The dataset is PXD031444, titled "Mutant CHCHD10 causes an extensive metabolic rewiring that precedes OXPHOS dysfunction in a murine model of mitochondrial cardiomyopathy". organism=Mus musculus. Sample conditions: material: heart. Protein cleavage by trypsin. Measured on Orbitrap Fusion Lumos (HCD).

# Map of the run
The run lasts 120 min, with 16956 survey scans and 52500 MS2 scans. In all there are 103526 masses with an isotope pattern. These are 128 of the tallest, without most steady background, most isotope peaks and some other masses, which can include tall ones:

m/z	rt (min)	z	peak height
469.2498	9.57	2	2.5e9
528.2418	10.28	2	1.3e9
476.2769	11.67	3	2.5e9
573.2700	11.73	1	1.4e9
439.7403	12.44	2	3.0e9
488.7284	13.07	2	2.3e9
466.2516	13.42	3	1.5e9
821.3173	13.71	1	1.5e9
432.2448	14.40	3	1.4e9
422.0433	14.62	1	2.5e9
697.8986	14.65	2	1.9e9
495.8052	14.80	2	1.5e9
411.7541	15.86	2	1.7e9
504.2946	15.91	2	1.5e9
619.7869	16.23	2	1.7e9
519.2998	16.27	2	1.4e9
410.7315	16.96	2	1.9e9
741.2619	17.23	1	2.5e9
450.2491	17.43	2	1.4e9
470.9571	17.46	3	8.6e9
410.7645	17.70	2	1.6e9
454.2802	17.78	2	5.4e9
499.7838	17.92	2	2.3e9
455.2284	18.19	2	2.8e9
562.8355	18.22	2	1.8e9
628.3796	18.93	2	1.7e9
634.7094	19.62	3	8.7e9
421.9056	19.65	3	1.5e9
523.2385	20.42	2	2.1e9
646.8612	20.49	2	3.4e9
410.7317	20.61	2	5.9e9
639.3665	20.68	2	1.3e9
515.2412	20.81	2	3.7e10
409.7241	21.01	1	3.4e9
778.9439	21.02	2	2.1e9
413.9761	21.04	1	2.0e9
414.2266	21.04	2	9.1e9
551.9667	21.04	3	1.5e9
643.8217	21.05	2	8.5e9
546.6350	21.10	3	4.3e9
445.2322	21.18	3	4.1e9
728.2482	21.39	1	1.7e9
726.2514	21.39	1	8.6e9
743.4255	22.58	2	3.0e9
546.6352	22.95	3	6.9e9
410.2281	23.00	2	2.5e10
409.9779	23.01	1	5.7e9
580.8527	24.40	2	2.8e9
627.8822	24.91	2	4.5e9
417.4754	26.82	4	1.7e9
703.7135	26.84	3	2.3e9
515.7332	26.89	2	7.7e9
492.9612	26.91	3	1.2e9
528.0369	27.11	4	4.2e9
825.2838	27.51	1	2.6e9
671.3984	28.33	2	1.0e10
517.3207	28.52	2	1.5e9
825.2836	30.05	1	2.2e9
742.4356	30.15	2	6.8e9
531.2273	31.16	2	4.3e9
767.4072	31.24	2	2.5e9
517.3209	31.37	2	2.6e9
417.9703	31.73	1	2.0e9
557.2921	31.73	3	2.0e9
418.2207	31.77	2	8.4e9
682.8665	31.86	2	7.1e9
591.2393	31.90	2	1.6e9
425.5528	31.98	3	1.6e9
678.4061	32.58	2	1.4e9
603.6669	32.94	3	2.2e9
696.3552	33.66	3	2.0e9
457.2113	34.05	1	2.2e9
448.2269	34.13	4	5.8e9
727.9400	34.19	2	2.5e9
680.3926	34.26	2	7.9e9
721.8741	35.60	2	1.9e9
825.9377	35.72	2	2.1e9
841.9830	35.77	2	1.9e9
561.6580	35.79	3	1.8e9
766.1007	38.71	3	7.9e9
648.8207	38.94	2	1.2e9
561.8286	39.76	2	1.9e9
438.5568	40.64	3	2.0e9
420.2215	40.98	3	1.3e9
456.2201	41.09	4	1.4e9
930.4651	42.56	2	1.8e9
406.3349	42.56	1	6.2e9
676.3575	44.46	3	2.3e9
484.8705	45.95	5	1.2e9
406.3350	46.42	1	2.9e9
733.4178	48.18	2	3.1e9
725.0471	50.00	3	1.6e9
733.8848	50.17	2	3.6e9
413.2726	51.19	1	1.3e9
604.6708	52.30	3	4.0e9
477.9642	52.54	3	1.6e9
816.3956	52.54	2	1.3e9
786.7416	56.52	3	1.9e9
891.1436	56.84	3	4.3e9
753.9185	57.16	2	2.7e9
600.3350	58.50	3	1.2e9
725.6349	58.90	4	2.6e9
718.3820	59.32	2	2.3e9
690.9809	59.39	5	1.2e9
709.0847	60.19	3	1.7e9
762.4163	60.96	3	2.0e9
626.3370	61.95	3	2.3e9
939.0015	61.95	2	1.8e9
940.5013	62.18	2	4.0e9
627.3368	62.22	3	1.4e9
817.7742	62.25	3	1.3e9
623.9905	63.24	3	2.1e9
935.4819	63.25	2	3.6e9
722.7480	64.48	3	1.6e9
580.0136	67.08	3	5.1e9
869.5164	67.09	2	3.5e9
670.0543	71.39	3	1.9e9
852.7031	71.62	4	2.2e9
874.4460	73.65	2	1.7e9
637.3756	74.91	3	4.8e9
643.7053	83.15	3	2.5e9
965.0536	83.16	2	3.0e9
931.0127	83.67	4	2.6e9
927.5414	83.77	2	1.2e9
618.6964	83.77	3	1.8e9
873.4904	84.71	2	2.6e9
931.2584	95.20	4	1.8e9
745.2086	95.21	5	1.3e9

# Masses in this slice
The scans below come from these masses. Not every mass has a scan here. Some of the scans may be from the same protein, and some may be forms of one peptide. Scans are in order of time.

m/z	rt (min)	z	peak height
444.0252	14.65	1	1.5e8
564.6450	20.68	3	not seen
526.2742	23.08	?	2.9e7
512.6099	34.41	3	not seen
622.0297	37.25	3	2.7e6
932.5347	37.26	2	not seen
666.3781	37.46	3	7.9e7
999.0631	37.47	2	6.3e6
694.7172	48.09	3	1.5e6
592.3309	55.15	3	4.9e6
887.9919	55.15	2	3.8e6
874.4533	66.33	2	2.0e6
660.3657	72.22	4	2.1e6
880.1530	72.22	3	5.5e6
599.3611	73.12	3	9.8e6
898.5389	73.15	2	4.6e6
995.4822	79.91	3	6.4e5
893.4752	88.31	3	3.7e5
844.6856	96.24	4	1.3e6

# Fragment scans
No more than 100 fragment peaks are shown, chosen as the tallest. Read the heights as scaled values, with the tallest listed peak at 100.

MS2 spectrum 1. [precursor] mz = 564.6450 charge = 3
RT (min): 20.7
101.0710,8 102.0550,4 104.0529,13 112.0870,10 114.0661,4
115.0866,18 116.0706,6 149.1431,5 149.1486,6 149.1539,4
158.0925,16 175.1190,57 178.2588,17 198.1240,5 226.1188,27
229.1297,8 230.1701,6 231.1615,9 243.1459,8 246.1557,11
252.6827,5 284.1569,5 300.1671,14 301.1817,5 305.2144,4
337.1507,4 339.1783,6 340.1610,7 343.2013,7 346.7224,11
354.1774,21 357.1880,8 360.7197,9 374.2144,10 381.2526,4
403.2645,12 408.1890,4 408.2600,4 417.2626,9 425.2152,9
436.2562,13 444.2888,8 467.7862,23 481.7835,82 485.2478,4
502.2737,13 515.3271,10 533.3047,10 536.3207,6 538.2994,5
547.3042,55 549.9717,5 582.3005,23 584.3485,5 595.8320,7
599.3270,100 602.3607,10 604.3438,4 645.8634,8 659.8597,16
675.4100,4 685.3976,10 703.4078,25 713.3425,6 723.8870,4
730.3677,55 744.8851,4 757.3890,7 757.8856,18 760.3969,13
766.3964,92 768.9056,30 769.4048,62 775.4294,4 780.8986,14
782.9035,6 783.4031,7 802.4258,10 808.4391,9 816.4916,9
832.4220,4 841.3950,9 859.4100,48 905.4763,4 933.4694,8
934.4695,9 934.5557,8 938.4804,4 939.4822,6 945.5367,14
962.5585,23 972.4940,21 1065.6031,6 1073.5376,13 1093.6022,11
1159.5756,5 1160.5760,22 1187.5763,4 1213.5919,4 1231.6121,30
Peptide candidates:
* (tmtpro)-RASTIEMPQQAR [very strong]
Interpreted peaks: 175.1190 is y1, 246.1557 is y2, 374.2144 is y3, 502.2737 is y4, 599.3270 is y5, 300.1671 is y5²⁺, 730.3677 is y6, 859.4100 is y7, 972.4940 is y8, 1073.5376 is y9, 1160.5760 is y10, 1231.6121 is y11, 231.1615 is b1²⁺, 360.7197 is b4²⁺, 417.2626 is b5²⁺, 962.5585 is b6, 481.7835 is b6²⁺, 1093.6022 is b7, 547.3042 is b7²⁺, 595.8320 is b8²⁺, 659.8597 is b9²⁺, 723.8870 is b10²⁺, 158.0925 is y1-NH3, 229.1297 is y2-NH3, 357.1880 is y3-NH3, 485.2478 is y4-NH3, 582.3005 is y5-NH3, 713.3425 is y6-NH3, 841.3950 is y7-H2O, 1213.5919 is y11-H2O, 515.3271 is b2-NH3, 602.3607 is b3-NH3, 703.4078 is b4-NH3, 816.4916 is b5-NH3, 408.2600 is b5-H2O²⁺, 945.5367 is b6-NH3, 538.2994 is b7-H2O²⁺, 1065.6031 is a7, 198.1240 is int. PQ-CO, 226.1188 is int. PQ, 354.1774 is int. PQQ, 425.2152 is int. PQQA, 101.0710 is immonium Q, 102.0550 is immonium E, 104.0529 is immonium M, 112.0870 is immonium R-NH3, 305.2144 is whole tag

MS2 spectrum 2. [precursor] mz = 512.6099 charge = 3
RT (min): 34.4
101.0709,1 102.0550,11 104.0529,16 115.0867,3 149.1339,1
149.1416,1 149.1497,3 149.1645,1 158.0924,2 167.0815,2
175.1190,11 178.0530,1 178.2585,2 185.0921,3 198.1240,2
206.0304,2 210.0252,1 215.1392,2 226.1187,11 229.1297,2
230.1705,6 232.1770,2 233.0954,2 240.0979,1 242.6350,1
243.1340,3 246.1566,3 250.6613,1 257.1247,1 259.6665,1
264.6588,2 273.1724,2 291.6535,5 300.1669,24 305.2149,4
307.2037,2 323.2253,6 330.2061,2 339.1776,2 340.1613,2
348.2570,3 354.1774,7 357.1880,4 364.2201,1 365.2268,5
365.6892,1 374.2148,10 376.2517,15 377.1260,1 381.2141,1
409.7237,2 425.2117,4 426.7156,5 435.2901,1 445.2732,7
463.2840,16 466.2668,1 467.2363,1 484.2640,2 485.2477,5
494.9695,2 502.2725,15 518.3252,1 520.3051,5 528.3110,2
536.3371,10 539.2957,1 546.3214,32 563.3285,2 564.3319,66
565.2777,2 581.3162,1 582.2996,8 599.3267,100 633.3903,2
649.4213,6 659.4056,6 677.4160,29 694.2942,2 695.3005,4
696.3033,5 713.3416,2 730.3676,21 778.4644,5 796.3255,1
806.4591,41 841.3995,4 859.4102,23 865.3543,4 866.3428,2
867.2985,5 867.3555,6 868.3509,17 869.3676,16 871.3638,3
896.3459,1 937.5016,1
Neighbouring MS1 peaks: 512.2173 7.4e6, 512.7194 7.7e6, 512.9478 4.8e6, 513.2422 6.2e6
Relative to scan 1, the neutral mass is about 156.11 Da lighter. Shared peaks include scan 1's y1, y2, y3, y4, y5, y5²⁺, y6 and y7. Shifted by that mass: that scan's b6 to 806.4591 (b5 here), b7 to 937.5016 (b6 here).
Peptide candidates:
* (tmtpro)-ASTIEMPQQAR [very strong]
Interpreted peaks: 175.1190 is y1, 246.1566 is y2, 374.2148 is y3, 502.2725 is y4, 599.3267 is y5, 300.1669 is y5²⁺, 730.3676 is y6, 365.6892 is y6²⁺, 859.4102 is y7, 376.2517 is b1, 463.2840 is b2, 564.3319 is b3, 677.4160 is b4, 806.4591 is b5, 937.5016 is b6, 158.0924 is y1-NH3, 229.1297 is y2-NH3, 357.1880 is y3-NH3, 484.2640 is y4-H2O, 485.2477 is y4-NH3, 582.2996 is y5-NH3, 291.6535 is y5-NH3²⁺, 713.3416 is y6-NH3, 841.3995 is y7-H2O, 445.2732 is b2-H2O, 546.3214 is b3-H2O, 659.4056 is b4-H2O, 348.2570 is a1, 435.2901 is a2, 536.3371 is a3, 649.4213 is a4, 778.4644 is a5, 198.1240 is int. PQ-CO, 215.1392 is int. TI, 226.1187 is int. PQ, 243.1340 is int. IE, 257.1247 is int. QQ, 354.1774 is int. PQQ, 425.2117 is int. PQQA, 101.0709 is immonium Q, 102.0550 is immonium E, 104.0529 is immonium M, 305.2149 is whole tag

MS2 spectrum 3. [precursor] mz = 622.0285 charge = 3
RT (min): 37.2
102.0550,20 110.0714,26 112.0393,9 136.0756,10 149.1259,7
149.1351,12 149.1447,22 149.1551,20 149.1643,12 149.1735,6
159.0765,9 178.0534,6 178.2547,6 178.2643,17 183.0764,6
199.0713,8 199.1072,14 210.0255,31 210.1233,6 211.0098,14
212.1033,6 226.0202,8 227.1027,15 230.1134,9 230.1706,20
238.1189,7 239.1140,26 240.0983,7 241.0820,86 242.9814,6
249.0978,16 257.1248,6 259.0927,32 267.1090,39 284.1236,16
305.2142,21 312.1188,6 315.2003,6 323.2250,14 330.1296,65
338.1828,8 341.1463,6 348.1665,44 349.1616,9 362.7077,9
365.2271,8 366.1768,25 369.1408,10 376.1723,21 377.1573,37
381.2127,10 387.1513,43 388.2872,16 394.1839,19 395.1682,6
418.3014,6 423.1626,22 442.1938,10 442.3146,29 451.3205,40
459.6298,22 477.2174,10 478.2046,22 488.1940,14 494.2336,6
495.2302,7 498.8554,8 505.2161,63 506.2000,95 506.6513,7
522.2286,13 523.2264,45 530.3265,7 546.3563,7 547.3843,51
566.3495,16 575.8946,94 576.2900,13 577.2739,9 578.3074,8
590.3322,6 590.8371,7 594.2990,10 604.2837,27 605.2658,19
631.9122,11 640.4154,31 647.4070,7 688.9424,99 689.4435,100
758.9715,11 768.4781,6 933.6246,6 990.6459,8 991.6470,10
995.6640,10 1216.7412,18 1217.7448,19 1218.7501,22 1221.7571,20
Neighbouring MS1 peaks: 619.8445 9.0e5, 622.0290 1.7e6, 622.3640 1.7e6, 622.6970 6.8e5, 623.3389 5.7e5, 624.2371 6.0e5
Peptide candidates:
* (ac)-SEAGTPEGPIK(tmtpro)K(tmtpro) [very strong]
Interpreted peaks: 451.3205 is y1, 442.3146 is y2²⁺, 498.8554 is y3²⁺, 547.3843 is y4²⁺, 575.8946 is y5²⁺, 640.4154 is y6²⁺, 688.9424 is y7²⁺, 259.0927 is b2, 330.1296 is b3, 387.1513 is b4, 488.1940 is b5, 758.9715 is y9-H2O²⁺, 241.0820 is b2-H2O, 312.1188 is b3-H2O, 369.1408 is b4-H2O, 102.0550 is a1, 212.1033 is int. AGT-H2O, 230.1134 is int. AGT, 284.1236 is int. PEG, 305.2142 is whole tag, 689.4435 is y7²⁺+i

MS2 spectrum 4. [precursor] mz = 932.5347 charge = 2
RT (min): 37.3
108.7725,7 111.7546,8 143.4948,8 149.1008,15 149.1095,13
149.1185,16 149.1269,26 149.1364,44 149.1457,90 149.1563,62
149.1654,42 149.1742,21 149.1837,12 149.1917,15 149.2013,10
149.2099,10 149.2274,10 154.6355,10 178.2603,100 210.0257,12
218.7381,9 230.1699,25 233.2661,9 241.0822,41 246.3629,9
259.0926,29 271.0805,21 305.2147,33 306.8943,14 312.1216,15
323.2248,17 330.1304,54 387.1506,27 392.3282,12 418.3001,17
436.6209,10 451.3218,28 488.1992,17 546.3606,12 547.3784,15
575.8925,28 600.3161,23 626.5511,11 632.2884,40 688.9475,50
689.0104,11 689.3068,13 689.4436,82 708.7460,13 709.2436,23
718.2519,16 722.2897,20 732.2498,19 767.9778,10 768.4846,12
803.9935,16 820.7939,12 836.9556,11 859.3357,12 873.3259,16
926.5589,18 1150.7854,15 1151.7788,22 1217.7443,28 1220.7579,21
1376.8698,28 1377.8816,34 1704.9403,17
The same neutral mass as scan 3, in a different charge state and at about the same time. The peaks in common include that scan's b2, b3, b4, b5, y1 and y7²⁺.
Peptide candidates:
* (ac)-SEAGTPEGPIK(tmtpro)K(tmtpro) [very strong]
Interpreted peaks: 451.3218 is y1, 1150.7854 is y5, 1376.8698 is y7, 688.9475 is y7²⁺, 767.9778 is y9²⁺, 259.0926 is b2, 330.1304 is b3, 387.1506 is b4, 488.1992 is b5, 241.0822 is b2-H2O, 312.1216 is b3-H2O, 926.5589 is int. PEGPIK(tmtpro), 305.2147 is whole tag, 689.4436 is y7²⁺+i, 768.4846 is y9²⁺+i, 1377.8816 is y7+i

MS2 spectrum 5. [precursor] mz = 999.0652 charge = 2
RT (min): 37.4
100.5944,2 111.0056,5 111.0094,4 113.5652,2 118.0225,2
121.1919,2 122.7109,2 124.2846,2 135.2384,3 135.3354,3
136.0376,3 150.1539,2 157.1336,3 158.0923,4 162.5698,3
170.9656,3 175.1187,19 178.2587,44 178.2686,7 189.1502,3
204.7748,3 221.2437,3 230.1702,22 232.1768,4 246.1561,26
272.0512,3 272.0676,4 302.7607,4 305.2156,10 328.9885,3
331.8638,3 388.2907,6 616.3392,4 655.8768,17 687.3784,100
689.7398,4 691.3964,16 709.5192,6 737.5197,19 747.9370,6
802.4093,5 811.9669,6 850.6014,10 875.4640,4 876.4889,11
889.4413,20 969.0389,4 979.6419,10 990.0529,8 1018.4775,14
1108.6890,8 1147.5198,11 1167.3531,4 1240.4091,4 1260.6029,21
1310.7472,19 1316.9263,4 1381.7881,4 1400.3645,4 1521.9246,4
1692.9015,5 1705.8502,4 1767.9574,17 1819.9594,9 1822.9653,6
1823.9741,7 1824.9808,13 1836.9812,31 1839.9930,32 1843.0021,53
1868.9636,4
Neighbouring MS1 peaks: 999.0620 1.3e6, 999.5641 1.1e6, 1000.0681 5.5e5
Peptide candidates:
* (tmtpro)-K(tmtpro)LEESDALQEAR [very strong]
Interpreted peaks: 175.1187 is y1, 246.1561 is y2, 616.3392 is y5, 687.3784 is y6, 802.4093 is y7, 889.4413 is y8, 1018.4775 is y9, 1147.5198 is y10, 1260.6029 is y11, 737.5197 is b1, 850.6014 is b2, 979.6419 is b3, 1108.6890 is b4, 1310.7472 is b6, 655.8768 is b6²⁺, 1381.7881 is b7, 691.3964 is b7²⁺, 747.9370 is b8²⁺, 811.9669 is b9²⁺, 876.4889 is b10²⁺, 158.0923 is y1-NH3, 709.5192 is a1, 990.0529 is precursor-H2O²⁺, 305.2156 is whole tag

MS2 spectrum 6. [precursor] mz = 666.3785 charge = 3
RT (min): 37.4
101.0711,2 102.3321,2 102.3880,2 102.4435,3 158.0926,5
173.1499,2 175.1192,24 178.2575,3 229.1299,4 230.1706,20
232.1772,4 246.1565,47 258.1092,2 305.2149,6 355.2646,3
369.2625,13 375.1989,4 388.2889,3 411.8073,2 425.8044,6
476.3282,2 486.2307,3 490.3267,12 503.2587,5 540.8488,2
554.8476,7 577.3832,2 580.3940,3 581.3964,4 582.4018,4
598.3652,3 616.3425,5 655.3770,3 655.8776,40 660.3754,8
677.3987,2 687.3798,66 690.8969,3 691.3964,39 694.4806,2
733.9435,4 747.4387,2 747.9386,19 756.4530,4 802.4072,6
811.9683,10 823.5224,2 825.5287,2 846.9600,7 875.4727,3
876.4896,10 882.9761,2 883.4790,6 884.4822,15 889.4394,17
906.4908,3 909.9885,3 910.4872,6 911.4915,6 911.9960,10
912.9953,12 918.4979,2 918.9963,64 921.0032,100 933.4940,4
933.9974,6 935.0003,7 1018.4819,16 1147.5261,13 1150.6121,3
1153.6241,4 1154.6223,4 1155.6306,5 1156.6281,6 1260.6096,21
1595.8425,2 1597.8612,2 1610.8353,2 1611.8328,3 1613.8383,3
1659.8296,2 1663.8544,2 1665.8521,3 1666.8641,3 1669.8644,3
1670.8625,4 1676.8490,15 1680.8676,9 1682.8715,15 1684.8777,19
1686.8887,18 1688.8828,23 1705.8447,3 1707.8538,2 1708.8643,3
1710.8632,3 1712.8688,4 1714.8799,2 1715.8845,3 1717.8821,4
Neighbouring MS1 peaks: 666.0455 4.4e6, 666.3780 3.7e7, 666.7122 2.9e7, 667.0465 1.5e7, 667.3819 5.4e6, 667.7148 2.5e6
The same neutral mass as scan 5, in a different charge state and at about the same time. The peaks in common include that scan's y2, y5, y6, y7, y8, y9, y10 and y11.
Peptide candidates:
* (tmtpro)-K(tmtpro)LEESDALQEAR [very strong]
Interpreted peaks: 175.1192 is y1, 246.1565 is y2, 375.1989 is y3, 503.2587 is y4, 616.3425 is y5, 687.3798 is y6, 802.4072 is y7, 889.4394 is y8, 1018.4819 is y9, 1147.5261 is y10, 1260.6096 is y11, 369.2625 is b1²⁺, 425.8044 is b2²⁺, 490.3267 is b3²⁺, 554.8476 is b4²⁺, 598.3652 is b5²⁺, 655.8776 is b6²⁺, 691.3964 is b7²⁺, 747.9386 is b8²⁺, 811.9683 is b9²⁺, 876.4896 is b10²⁺, 158.0926 is y1-NH3, 229.1299 is y2-NH3, 486.2307 is y4-NH3, 660.3754 is precursor-H2O³⁺, 258.1092 is int. QE, 101.0711 is immonium Q, 305.2149 is whole tag

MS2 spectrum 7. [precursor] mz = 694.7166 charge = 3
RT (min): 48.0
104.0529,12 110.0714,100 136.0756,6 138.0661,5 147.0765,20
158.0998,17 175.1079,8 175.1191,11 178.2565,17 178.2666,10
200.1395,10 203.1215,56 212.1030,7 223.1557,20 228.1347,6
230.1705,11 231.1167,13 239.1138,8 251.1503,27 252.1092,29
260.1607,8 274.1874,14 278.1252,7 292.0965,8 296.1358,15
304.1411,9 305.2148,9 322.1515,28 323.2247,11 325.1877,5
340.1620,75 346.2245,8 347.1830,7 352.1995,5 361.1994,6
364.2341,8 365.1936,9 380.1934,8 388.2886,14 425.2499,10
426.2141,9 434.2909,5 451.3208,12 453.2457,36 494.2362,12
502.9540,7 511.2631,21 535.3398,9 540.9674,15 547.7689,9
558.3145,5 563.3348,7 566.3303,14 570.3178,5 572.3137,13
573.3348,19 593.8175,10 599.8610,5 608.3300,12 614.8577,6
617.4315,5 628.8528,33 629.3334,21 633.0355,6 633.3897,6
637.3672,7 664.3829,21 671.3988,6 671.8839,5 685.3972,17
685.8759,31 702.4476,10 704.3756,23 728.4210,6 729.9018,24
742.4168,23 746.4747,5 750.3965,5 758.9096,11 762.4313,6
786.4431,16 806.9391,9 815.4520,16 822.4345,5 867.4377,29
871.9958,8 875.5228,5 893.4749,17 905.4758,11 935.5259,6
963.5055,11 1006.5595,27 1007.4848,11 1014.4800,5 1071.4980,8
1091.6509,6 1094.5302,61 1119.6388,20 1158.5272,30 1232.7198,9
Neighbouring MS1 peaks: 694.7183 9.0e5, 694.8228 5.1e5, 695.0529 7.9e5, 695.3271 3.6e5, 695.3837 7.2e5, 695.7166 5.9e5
Peptide candidates:
* TTHLIAK(tmtpro)EEMIHNLQ [very strong]
Interpreted peaks: 147.0765 is y1, 260.1607 is y2, 511.2631 is y4, 758.9096 is y10²⁺, 815.4520 is y11²⁺, 871.9958 is y12²⁺, 340.1620 is b3, 453.2457 is b4, 566.3303 is b5, 637.3672 is b6, 535.3398 is b7²⁺, 599.8610 is b8²⁺, 664.3829 is b9²⁺, 729.9018 is b10²⁺, 786.4431 is b11²⁺, 494.2362 is y4-NH3, 750.3965 is y10-NH3²⁺, 806.9391 is y11-NH3²⁺, 322.1515 is b3-H2O, 175.1079 is a2, 425.2499 is a4, 352.1995 is int. THL, 364.2341 is int. HLI, 365.1936 is int. IHN, 617.4315 is int. IAK(tmtpro), 633.3897 is int. AK(tmtpro)E, 746.4747 is int. IAK(tmtpro)E, 762.4313 is int. AK(tmtpro)EE, 822.4345 is int. K(tmtpro)EEM, 104.0529 is immonium M, 110.0714 is immonium H, 305.2148 is whole tag

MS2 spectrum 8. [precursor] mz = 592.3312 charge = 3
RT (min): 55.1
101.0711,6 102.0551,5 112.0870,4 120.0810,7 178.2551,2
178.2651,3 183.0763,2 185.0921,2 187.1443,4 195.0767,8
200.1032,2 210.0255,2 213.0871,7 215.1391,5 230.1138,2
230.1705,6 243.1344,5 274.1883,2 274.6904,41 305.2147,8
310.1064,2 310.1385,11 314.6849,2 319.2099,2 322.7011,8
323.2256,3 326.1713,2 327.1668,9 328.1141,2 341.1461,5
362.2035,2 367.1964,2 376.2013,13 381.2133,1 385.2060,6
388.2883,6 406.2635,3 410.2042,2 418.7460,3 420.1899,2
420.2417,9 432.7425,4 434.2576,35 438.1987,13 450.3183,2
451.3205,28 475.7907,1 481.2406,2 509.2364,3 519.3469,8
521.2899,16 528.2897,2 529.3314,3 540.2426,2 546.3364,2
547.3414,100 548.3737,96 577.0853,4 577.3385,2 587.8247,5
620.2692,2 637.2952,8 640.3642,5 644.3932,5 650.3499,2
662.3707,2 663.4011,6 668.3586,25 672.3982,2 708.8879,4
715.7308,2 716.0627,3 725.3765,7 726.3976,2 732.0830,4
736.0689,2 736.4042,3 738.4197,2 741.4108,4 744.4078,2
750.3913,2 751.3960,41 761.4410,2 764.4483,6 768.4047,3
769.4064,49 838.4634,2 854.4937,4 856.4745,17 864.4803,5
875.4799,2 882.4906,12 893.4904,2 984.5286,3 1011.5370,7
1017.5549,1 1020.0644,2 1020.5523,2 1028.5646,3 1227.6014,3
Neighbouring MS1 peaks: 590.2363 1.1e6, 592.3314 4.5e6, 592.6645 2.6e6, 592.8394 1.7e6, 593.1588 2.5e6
Peptide candidates:
* (tmtpro)-DTFTIETDPK(tmtpro) [very strong]
Interpreted peaks: 451.3205 is y1, 548.3737 is y2, 274.6904 is y2²⁺, 663.4011 is y3, 764.4483 is y4, 893.4904 is y5, 420.2417 is b1, 521.2899 is b2, 668.3586 is b3, 769.4064 is b4, 882.4906 is b5, 1011.5370 is b6, 1227.6014 is b8, 875.4799 is y5-H2O, 650.3499 is b3-H2O, 751.3960 is b4-H2O, 864.4803 is b5-H2O, 640.3642 is a3, 741.4108 is a4, 854.4937 is a5, 185.0921 is int. DP-CO, 187.1443 is int. TI-CO, 213.0871 is int. DP, 215.1391 is int. TI, 243.1344 is int. IE, 102.0551 is immonium E, 120.0810 is immonium F, 305.2147 is whole tag

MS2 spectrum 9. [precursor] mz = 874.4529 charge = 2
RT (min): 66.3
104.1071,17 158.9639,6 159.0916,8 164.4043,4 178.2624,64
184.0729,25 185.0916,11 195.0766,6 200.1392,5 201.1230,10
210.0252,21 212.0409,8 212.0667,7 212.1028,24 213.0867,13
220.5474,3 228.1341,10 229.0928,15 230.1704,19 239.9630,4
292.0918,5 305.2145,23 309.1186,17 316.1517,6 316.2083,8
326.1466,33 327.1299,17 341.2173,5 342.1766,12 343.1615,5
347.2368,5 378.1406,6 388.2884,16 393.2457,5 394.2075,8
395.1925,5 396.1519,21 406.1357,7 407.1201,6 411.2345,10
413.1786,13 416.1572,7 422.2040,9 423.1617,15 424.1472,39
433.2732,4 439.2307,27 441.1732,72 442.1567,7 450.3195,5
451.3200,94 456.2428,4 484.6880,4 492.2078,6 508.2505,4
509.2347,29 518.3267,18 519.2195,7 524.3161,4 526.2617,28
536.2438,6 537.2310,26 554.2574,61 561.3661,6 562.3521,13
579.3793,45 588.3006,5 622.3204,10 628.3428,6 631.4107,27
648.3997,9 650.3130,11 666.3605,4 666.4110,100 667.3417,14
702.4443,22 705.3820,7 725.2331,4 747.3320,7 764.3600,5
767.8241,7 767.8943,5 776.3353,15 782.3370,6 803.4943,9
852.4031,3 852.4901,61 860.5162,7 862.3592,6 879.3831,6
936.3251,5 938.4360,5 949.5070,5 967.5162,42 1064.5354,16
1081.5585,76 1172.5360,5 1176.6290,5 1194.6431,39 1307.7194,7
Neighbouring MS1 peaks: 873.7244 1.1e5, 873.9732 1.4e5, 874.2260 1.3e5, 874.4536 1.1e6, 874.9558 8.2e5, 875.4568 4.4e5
Peptide candidates:
* DPNNLLNDWSQK(tmtpro) [very strong]
Interpreted peaks: 451.3200 is y1, 579.3793 is y2, 666.4110 is y3, 852.4901 is y4, 967.5162 is y5, 1081.5585 is y6, 1194.6431 is y7, 1307.7194 is y8, 213.0867 is b2, 327.1299 is b3, 441.1732 is b4, 554.2574 is b5, 667.3417 is b6, 561.3661 is y2-H2O, 562.3521 is y2-NH3, 648.3997 is y3-H2O, 949.5070 is y5-H2O, 1064.5354 is y6-NH3, 1176.6290 is y7-H2O, 195.0766 is b2-H2O, 309.1186 is b3-H2O, 423.1617 is b4-H2O, 424.1472 is b4-NH3, 536.2438 is b5-H2O, 537.2310 is b5-NH3, 650.3130 is b6-NH3, 764.3600 is b7-NH3, 879.3831 is b8-NH3, 185.0916 is a2, 413.1786 is a4, 526.2617 is a5, 200.1392 is int. NL-CO, 212.1028 is int. PN, 228.1341 is int. NL, 229.0928 is int. NN, 326.1466 is int. PNN, 341.2173 is int. NLL, 342.1766 is int. NNL, 343.1615 is int. LND, 416.1572 is int. NDW, 439.2307 is int. PNNL, 456.2428 is int. LLND, 666.3605 is int. PNNLLN, 159.0916 is immonium W, 305.2145 is whole tag

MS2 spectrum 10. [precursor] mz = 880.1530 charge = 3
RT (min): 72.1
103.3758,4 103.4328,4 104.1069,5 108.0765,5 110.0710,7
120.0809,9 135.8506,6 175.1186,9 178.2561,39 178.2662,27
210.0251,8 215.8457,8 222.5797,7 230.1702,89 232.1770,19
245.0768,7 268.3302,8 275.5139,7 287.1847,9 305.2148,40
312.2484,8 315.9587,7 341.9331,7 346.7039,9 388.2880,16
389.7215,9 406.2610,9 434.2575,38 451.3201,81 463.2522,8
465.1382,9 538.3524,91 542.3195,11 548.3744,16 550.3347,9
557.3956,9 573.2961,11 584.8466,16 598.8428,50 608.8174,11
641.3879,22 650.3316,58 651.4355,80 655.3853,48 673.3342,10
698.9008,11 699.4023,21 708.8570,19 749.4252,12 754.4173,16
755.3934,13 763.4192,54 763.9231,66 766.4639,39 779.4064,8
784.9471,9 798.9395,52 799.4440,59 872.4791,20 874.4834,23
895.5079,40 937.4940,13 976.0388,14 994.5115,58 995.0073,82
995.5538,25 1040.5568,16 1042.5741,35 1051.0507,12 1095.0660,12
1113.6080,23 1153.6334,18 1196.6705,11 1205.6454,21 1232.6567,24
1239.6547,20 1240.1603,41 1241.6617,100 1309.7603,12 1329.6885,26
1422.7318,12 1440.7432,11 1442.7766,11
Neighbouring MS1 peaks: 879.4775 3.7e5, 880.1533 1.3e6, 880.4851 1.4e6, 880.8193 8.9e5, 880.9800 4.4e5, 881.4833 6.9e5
Peptide candidates:
* (tmtpro)-ETDK(tmtpro)NISEAFEDLSK(tmtpro) [very strong]
Interpreted peaks: 451.3201 is y1, 538.3524 is y2, 651.4355 is y3, 766.4639 is y4, 895.5079 is y5, 1042.5741 is y6, 1113.6080 is y7, 1329.6885 is y9, 1442.7766 is y10, 434.2575 is b1, 650.3316 is b3, 1196.6705 is b5, 598.8428 is b5²⁺, 1309.7603 is b6, 655.3853 is b6²⁺, 698.9008 is b7²⁺, 763.4192 is b8²⁺, 798.9395 is b9²⁺, 872.4791 is b10²⁺, 994.5115 is b12²⁺, 1051.0507 is b13²⁺, 754.4173 is b8-H2O²⁺, 406.2610 is a1, 874.4834 is precursor-NH3³⁺, 245.0768 is int. ED, 120.0809 is immonium F, 305.2148 is whole tag, 763.9231 is b8²⁺+i, 799.4440 is b9²⁺+i, 995.0073 is b12²⁺+i

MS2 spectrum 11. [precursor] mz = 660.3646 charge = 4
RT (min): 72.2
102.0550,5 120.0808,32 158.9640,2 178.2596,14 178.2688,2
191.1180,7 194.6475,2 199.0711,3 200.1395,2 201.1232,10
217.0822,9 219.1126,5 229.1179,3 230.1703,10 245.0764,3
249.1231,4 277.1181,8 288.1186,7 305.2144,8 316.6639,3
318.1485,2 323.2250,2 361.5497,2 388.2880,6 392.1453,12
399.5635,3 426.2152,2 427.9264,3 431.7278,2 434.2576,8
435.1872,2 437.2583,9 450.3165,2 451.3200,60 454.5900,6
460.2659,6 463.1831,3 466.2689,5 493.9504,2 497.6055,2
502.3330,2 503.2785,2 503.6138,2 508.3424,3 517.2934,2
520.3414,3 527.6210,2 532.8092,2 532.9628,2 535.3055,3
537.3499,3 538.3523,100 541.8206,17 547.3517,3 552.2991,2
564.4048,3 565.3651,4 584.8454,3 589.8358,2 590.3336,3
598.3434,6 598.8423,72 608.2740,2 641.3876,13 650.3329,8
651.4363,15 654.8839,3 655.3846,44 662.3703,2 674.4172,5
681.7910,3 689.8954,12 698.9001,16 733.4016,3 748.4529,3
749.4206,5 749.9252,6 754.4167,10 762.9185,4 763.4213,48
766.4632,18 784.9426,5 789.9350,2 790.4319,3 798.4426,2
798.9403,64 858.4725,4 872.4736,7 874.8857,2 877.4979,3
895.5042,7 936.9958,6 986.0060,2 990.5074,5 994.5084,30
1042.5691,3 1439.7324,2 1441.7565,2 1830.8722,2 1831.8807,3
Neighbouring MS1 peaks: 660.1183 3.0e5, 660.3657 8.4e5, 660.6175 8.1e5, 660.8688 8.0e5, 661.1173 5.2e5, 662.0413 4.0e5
The same neutral mass as scan 10, in a different charge state and at about the same time. Recurring here: scan 10's b10²⁺, b12²⁺, y1, y2, y3, y4, y5 and y6.
Peptide candidates:
* (tmtpro)-ETDK(tmtpro)NISEAFEDLSK(tmtpro) [very strong]
Interpreted peaks: 451.3200 is y1, 538.3523 is y2, 651.4363 is y3, 766.4632 is y4, 895.5042 is y5, 1042.5691 is y6, 434.2576 is b1, 535.3055 is b2, 650.3329 is b3, 541.8206 is b4²⁺, 598.8423 is b5²⁺, 655.3846 is b6²⁺, 698.9001 is b7²⁺, 763.4213 is b8²⁺, 798.9403 is b9²⁺, 872.4736 is b10²⁺, 936.9958 is b11²⁺, 994.5084 is b12²⁺, 520.3414 is y2-H2O, 748.4529 is y4-H2O, 877.4979 is y5-H2O, 517.2934 is b2-H2O, 589.8358 is b5-H2O²⁺, 590.3336 is b5-NH3²⁺, 689.8954 is b7-H2O²⁺, 754.4167 is b8-H2O²⁺, 789.9350 is b9-H2O²⁺, 790.4319 is b9-NH3²⁺, 191.1180 is int. AF-CO, 199.0711 is int. TD-H2O, 201.1232 is int. IS, 217.0822 is int. TD, 219.1126 is int. AF, 229.1179 is int. DL, 245.0764 is int. ED, 249.1231 is int. FE-CO, 277.1181 is int. FE, 288.1186 is int. SEA, 392.1453 is int. FED, 435.1872 is int. SEAF, 463.1831 is int. AFED, 547.3517 is int. K(tmtpro)N, 102.0550 is immonium E, 120.0808 is immonium F, 305.2144 is whole tag

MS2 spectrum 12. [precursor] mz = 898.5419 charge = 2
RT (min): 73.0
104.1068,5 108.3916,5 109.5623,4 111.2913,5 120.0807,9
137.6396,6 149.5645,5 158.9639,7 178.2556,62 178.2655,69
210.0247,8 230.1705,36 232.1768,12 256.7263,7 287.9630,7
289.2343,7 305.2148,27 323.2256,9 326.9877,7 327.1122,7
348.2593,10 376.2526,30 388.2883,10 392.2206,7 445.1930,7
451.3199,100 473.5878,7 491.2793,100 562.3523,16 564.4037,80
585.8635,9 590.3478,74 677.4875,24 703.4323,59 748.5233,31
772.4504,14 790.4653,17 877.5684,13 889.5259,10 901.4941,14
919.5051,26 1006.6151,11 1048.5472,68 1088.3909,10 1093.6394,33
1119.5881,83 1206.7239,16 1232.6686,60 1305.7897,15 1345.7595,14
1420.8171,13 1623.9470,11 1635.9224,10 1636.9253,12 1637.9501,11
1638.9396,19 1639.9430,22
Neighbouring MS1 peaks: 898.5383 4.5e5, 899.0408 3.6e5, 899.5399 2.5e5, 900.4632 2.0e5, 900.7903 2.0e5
Peptide candidates:
* (tmtpro)-ADVLSEEAILK(tmtpro) [very strong]
Interpreted peaks: 451.3199 is y1, 564.4037 is y2, 677.4875 is y3, 748.5233 is y4, 877.5684 is y5, 1006.6151 is y6, 1093.6394 is y7, 1206.7239 is y8, 1305.7897 is y9, 1420.8171 is y10, 376.2526 is b1, 491.2793 is b2, 590.3478 is b3, 703.4323 is b4, 790.4653 is b5, 919.5051 is b6, 1048.5472 is b7, 1119.5881 is b8, 1232.6686 is b9, 1345.7595 is b10, 772.4504 is b5-H2O, 901.4941 is b6-H2O, 348.2593 is a1, 562.3523 is a3, 889.5259 is precursor-H2O²⁺, 305.2148 is whole tag

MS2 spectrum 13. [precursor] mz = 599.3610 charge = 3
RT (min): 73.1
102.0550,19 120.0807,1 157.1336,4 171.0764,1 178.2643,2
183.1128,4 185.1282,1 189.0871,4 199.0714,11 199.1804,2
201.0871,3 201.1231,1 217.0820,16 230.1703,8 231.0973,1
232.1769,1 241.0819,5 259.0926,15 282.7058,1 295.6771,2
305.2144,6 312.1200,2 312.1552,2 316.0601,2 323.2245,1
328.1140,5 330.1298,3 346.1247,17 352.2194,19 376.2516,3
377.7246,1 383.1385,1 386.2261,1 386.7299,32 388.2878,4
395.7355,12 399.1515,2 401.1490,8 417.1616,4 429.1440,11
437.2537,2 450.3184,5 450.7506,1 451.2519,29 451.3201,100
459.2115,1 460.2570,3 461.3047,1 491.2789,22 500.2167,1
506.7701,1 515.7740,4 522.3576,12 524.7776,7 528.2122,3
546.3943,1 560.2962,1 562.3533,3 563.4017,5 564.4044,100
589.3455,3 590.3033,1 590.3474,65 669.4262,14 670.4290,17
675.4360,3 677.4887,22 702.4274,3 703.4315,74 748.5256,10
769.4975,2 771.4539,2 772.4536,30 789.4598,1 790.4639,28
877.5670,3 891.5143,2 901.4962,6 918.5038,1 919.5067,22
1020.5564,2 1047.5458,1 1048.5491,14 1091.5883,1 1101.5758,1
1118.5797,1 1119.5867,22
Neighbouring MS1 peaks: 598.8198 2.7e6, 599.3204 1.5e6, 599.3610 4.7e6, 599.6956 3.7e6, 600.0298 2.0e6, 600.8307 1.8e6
Same neutral mass as scan 12, in a different charge state and at about the same time. Recurring here: that scan's b6, b7, b8, y1, y2, y3, y4 and y5.
Peptide candidates:
* (tmtpro)-ADVLSEEAILK(tmtpro) [very strong]
Interpreted peaks: 451.3201 is y1, 564.4044 is y2, 282.7058 is y2²⁺, 677.4887 is y3, 748.5256 is y4, 877.5670 is y5, 376.2516 is b1, 491.2789 is b2, 590.3474 is b3, 703.4315 is b4, 790.4639 is b5, 919.5067 is b6, 1048.5491 is b7, 1119.5867 is b8, 546.3943 is y2-H2O, 772.4536 is b5-H2O, 901.4962 is b6-H2O, 1101.5758 is b8-H2O, 562.3533 is a3, 675.4360 is a4, 891.5143 is a6, 1020.5564 is a7, 1091.5883 is a8, 157.1336 is int. AI-CO, 183.1128 is int. LS-H2O, 185.1282 is int. AI, 189.0871 is int. SE-CO, 199.0714 is int. SE-H2O, 201.0871 is int. EA, 201.1231 is int. LS, 217.0820 is int. SE, 231.0973 is int. EE-CO, 241.0819 is int. EE-H2O, 259.0926 is int. EE, 312.1200 is int. EEA-H2O, 328.1140 is int. SEE-H2O, 330.1298 is int. EEA, 346.1247 is int. SEE, 417.1616 is int. SEEA, 459.2115 is int. LSEE, 102.0550 is immonium E, 305.2144 is whole tag

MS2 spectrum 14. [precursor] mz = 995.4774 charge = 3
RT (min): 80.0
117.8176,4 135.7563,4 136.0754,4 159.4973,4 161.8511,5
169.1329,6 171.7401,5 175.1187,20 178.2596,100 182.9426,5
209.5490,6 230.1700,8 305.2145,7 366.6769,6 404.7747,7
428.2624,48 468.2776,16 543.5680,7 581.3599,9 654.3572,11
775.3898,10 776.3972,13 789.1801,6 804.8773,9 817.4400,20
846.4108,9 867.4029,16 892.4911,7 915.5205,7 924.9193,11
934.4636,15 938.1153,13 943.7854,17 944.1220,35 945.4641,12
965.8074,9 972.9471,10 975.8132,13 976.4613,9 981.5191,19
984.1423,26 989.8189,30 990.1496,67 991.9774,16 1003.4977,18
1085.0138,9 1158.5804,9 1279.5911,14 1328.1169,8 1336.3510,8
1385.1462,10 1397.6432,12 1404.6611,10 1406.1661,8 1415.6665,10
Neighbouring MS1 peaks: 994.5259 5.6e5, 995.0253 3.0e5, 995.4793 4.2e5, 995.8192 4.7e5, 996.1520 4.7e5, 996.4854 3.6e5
Peptide candidates: no confident match

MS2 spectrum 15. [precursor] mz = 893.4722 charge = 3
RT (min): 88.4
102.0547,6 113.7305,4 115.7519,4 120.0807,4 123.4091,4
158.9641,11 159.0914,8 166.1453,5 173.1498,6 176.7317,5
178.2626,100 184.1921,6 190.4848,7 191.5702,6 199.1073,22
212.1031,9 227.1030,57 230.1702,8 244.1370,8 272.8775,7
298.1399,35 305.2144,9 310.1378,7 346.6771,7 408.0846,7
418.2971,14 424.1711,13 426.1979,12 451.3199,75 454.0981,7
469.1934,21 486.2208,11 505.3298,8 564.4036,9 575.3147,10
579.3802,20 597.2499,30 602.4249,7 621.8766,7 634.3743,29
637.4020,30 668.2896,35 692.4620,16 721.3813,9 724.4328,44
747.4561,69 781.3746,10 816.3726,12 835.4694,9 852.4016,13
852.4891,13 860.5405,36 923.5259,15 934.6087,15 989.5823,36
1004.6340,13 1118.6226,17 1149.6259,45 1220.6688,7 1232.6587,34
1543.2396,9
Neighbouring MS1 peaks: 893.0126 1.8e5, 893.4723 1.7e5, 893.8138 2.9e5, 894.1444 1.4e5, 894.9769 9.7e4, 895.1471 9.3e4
Peptide candidates:
* (tmtpro)-LSELLEENPEAPEAQSWK(tmtpro) [strong]
Interpreted peaks: 451.3199 is y1, 637.4020 is y2, 724.4328 is y3, 852.4891 is y4, 923.5259 is y5, 1149.6259 is y7, 575.3147 is y7²⁺, 1220.6688 is y8, 418.2971 is b1, 505.3298 is b2, 634.3743 is b3, 747.4561 is b4, 860.5405 is b5, 989.5823 is b6, 1118.6226 is b7, 1232.6587 is b8, 835.4694 is y4-NH3, 199.1073 is int. PE-CO, 212.1031 is int. NP, 227.1030 is int. PE, 298.1399 is int. PEA, 426.1979 is int. PEAQ, 486.2208 is int. LEEN, 102.0547 is immonium E, 159.0914 is immonium W, 305.2144 is whole tag

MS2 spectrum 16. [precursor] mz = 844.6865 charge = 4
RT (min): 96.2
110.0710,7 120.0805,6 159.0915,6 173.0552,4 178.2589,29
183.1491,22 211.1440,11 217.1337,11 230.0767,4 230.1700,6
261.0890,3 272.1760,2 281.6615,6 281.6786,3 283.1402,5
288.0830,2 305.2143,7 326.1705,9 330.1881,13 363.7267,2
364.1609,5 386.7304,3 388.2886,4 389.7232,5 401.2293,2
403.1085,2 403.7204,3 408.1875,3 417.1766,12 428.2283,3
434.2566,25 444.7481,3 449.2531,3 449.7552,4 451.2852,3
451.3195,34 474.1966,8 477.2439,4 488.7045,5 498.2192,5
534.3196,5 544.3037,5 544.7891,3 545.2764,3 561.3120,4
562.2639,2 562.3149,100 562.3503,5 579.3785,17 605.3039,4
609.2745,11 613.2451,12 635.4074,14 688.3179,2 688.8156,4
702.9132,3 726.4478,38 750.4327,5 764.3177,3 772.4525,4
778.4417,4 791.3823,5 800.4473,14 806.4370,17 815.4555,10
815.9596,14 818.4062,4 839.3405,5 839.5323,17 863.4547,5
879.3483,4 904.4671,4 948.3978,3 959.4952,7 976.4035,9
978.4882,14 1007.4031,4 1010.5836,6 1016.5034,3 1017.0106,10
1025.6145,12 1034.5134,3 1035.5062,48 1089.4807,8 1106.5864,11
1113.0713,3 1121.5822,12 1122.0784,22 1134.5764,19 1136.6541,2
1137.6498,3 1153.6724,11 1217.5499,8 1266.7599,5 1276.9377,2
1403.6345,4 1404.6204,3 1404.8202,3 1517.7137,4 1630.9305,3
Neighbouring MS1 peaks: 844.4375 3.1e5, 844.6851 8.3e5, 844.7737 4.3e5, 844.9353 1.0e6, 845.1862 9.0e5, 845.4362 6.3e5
Peptide candidates:
* (tmtpro)-EQPFGDGVPLDGDDPEHIQWIFQK(tmtpro) [very strong]
Interpreted peaks: 451.3195 is y1, 579.3785 is y2, 726.4478 is y3, 363.7267 is y3²⁺, 839.5323 is y4, 1025.6145 is y5, 1153.6724 is y6, 1266.7599 is y7, 815.4555 is y10²⁺, 1016.5034 is y14²⁺, 1121.5822 is y16²⁺, 434.2566 is b1, 562.3149 is b2, 806.4370 is b4, 863.4547 is b5, 978.4882 is b6, 1035.5062 is b7, 1134.5764 is b8, 562.3503 is y2-NH3, 281.6786 is y2-NH3²⁺, 1113.0713 is y16-NH3²⁺, 544.3037 is b2-H2O, 534.3196 is a2, 778.4417 is a4, 1106.5864 is a8, 173.0552 is int. GD, 183.1491 is int. PL-CO, 211.1440 is int. PL, 230.0767 is int. GDG, 288.0830 is int. DGD, 326.1705 is int. PLD, 364.1609 is int. PEH, 403.1085 is int. DGDD, 417.1766 is int. PFGD, 428.2283 is int. IQW, 474.1966 is int. PFGDG, 477.2439 is int. PEHI, 498.2192 is int. PLDGD, 605.3039 is int. PEHIQ, 613.2451 is int. PLDGDD, 791.3823 is int. PEHIQW, 110.0710 is immonium H, 120.0805 is immonium F, 159.0915 is immonium W, 305.2143 is whole tag, 815.9596 is y10²⁺+i, 1122.0784 is y16²⁺+i

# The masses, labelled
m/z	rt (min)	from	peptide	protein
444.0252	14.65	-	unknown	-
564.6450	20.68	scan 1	(tmtpro)-RASTIEMPQQAR	Pln
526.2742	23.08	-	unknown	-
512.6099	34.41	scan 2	(tmtpro)-ASTIEMPQQAR	Pln
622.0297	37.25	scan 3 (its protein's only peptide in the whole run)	(ac)-SEAGTPEGPIK(tmtpro)K(tmtpro)	Mustn1 (rests on one peptide)
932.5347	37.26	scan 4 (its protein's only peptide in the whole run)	(ac)-SEAGTPEGPIK(tmtpro)K(tmtpro)	Mustn1 (rests on one peptide)
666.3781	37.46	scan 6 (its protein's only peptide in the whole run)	(tmtpro)-K(tmtpro)LEESDALQEAR	Timm44 (rests on one peptide)
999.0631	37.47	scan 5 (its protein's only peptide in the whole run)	(tmtpro)-K(tmtpro)LEESDALQEAR	Timm44 (rests on one peptide)
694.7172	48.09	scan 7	TTHLIAK(tmtpro)EEMIHNLQ	Psmd12
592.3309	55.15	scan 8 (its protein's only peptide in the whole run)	(tmtpro)-DTFTIETDPK(tmtpro)	Cdh5 (rests on one peptide)
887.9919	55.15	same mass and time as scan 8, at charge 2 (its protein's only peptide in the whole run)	(tmtpro)-DTFTIETDPK(tmtpro)	Cdh5 (rests on one peptide)
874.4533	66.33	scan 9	DPNNLLNDWSQK(tmtpro)	Psmd12
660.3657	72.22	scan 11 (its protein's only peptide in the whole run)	(tmtpro)-ETDK(tmtpro)NISEAFEDLSK(tmtpro)	Vps36 (rests on one peptide)
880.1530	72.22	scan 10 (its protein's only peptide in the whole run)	(tmtpro)-ETDK(tmtpro)NISEAFEDLSK(tmtpro)	Vps36 (rests on one peptide)
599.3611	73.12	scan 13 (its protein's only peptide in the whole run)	(tmtpro)-ADVLSEEAILK(tmtpro)	Bzw2 (rests on one peptide)
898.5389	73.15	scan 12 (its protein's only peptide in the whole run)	(tmtpro)-ADVLSEEAILK(tmtpro)	Bzw2 (rests on one peptide)
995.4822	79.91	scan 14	unknown	-
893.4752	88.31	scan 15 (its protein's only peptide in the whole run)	(tmtpro)-LSELLEENPEAPEAQSWK(tmtpro)	Dst (rests on one peptide)
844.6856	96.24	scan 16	(tmtpro)-EQPFGDGVPLDGDDPEHIQWIFQK(tmtpro)	Uba3

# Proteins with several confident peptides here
- Scans 1 and 2: 2 peptides of Phospholamban (Pln, P61014). These scans cover residues 14-25 of its 52 residues.
- Scans 7 and 9: 2 peptides of 26S proteasome non-ATPase regulatory subunit 12 (Psmd12, Q9D8W5). These scans cover residues 420-431 and 442-456 of its 456 residues.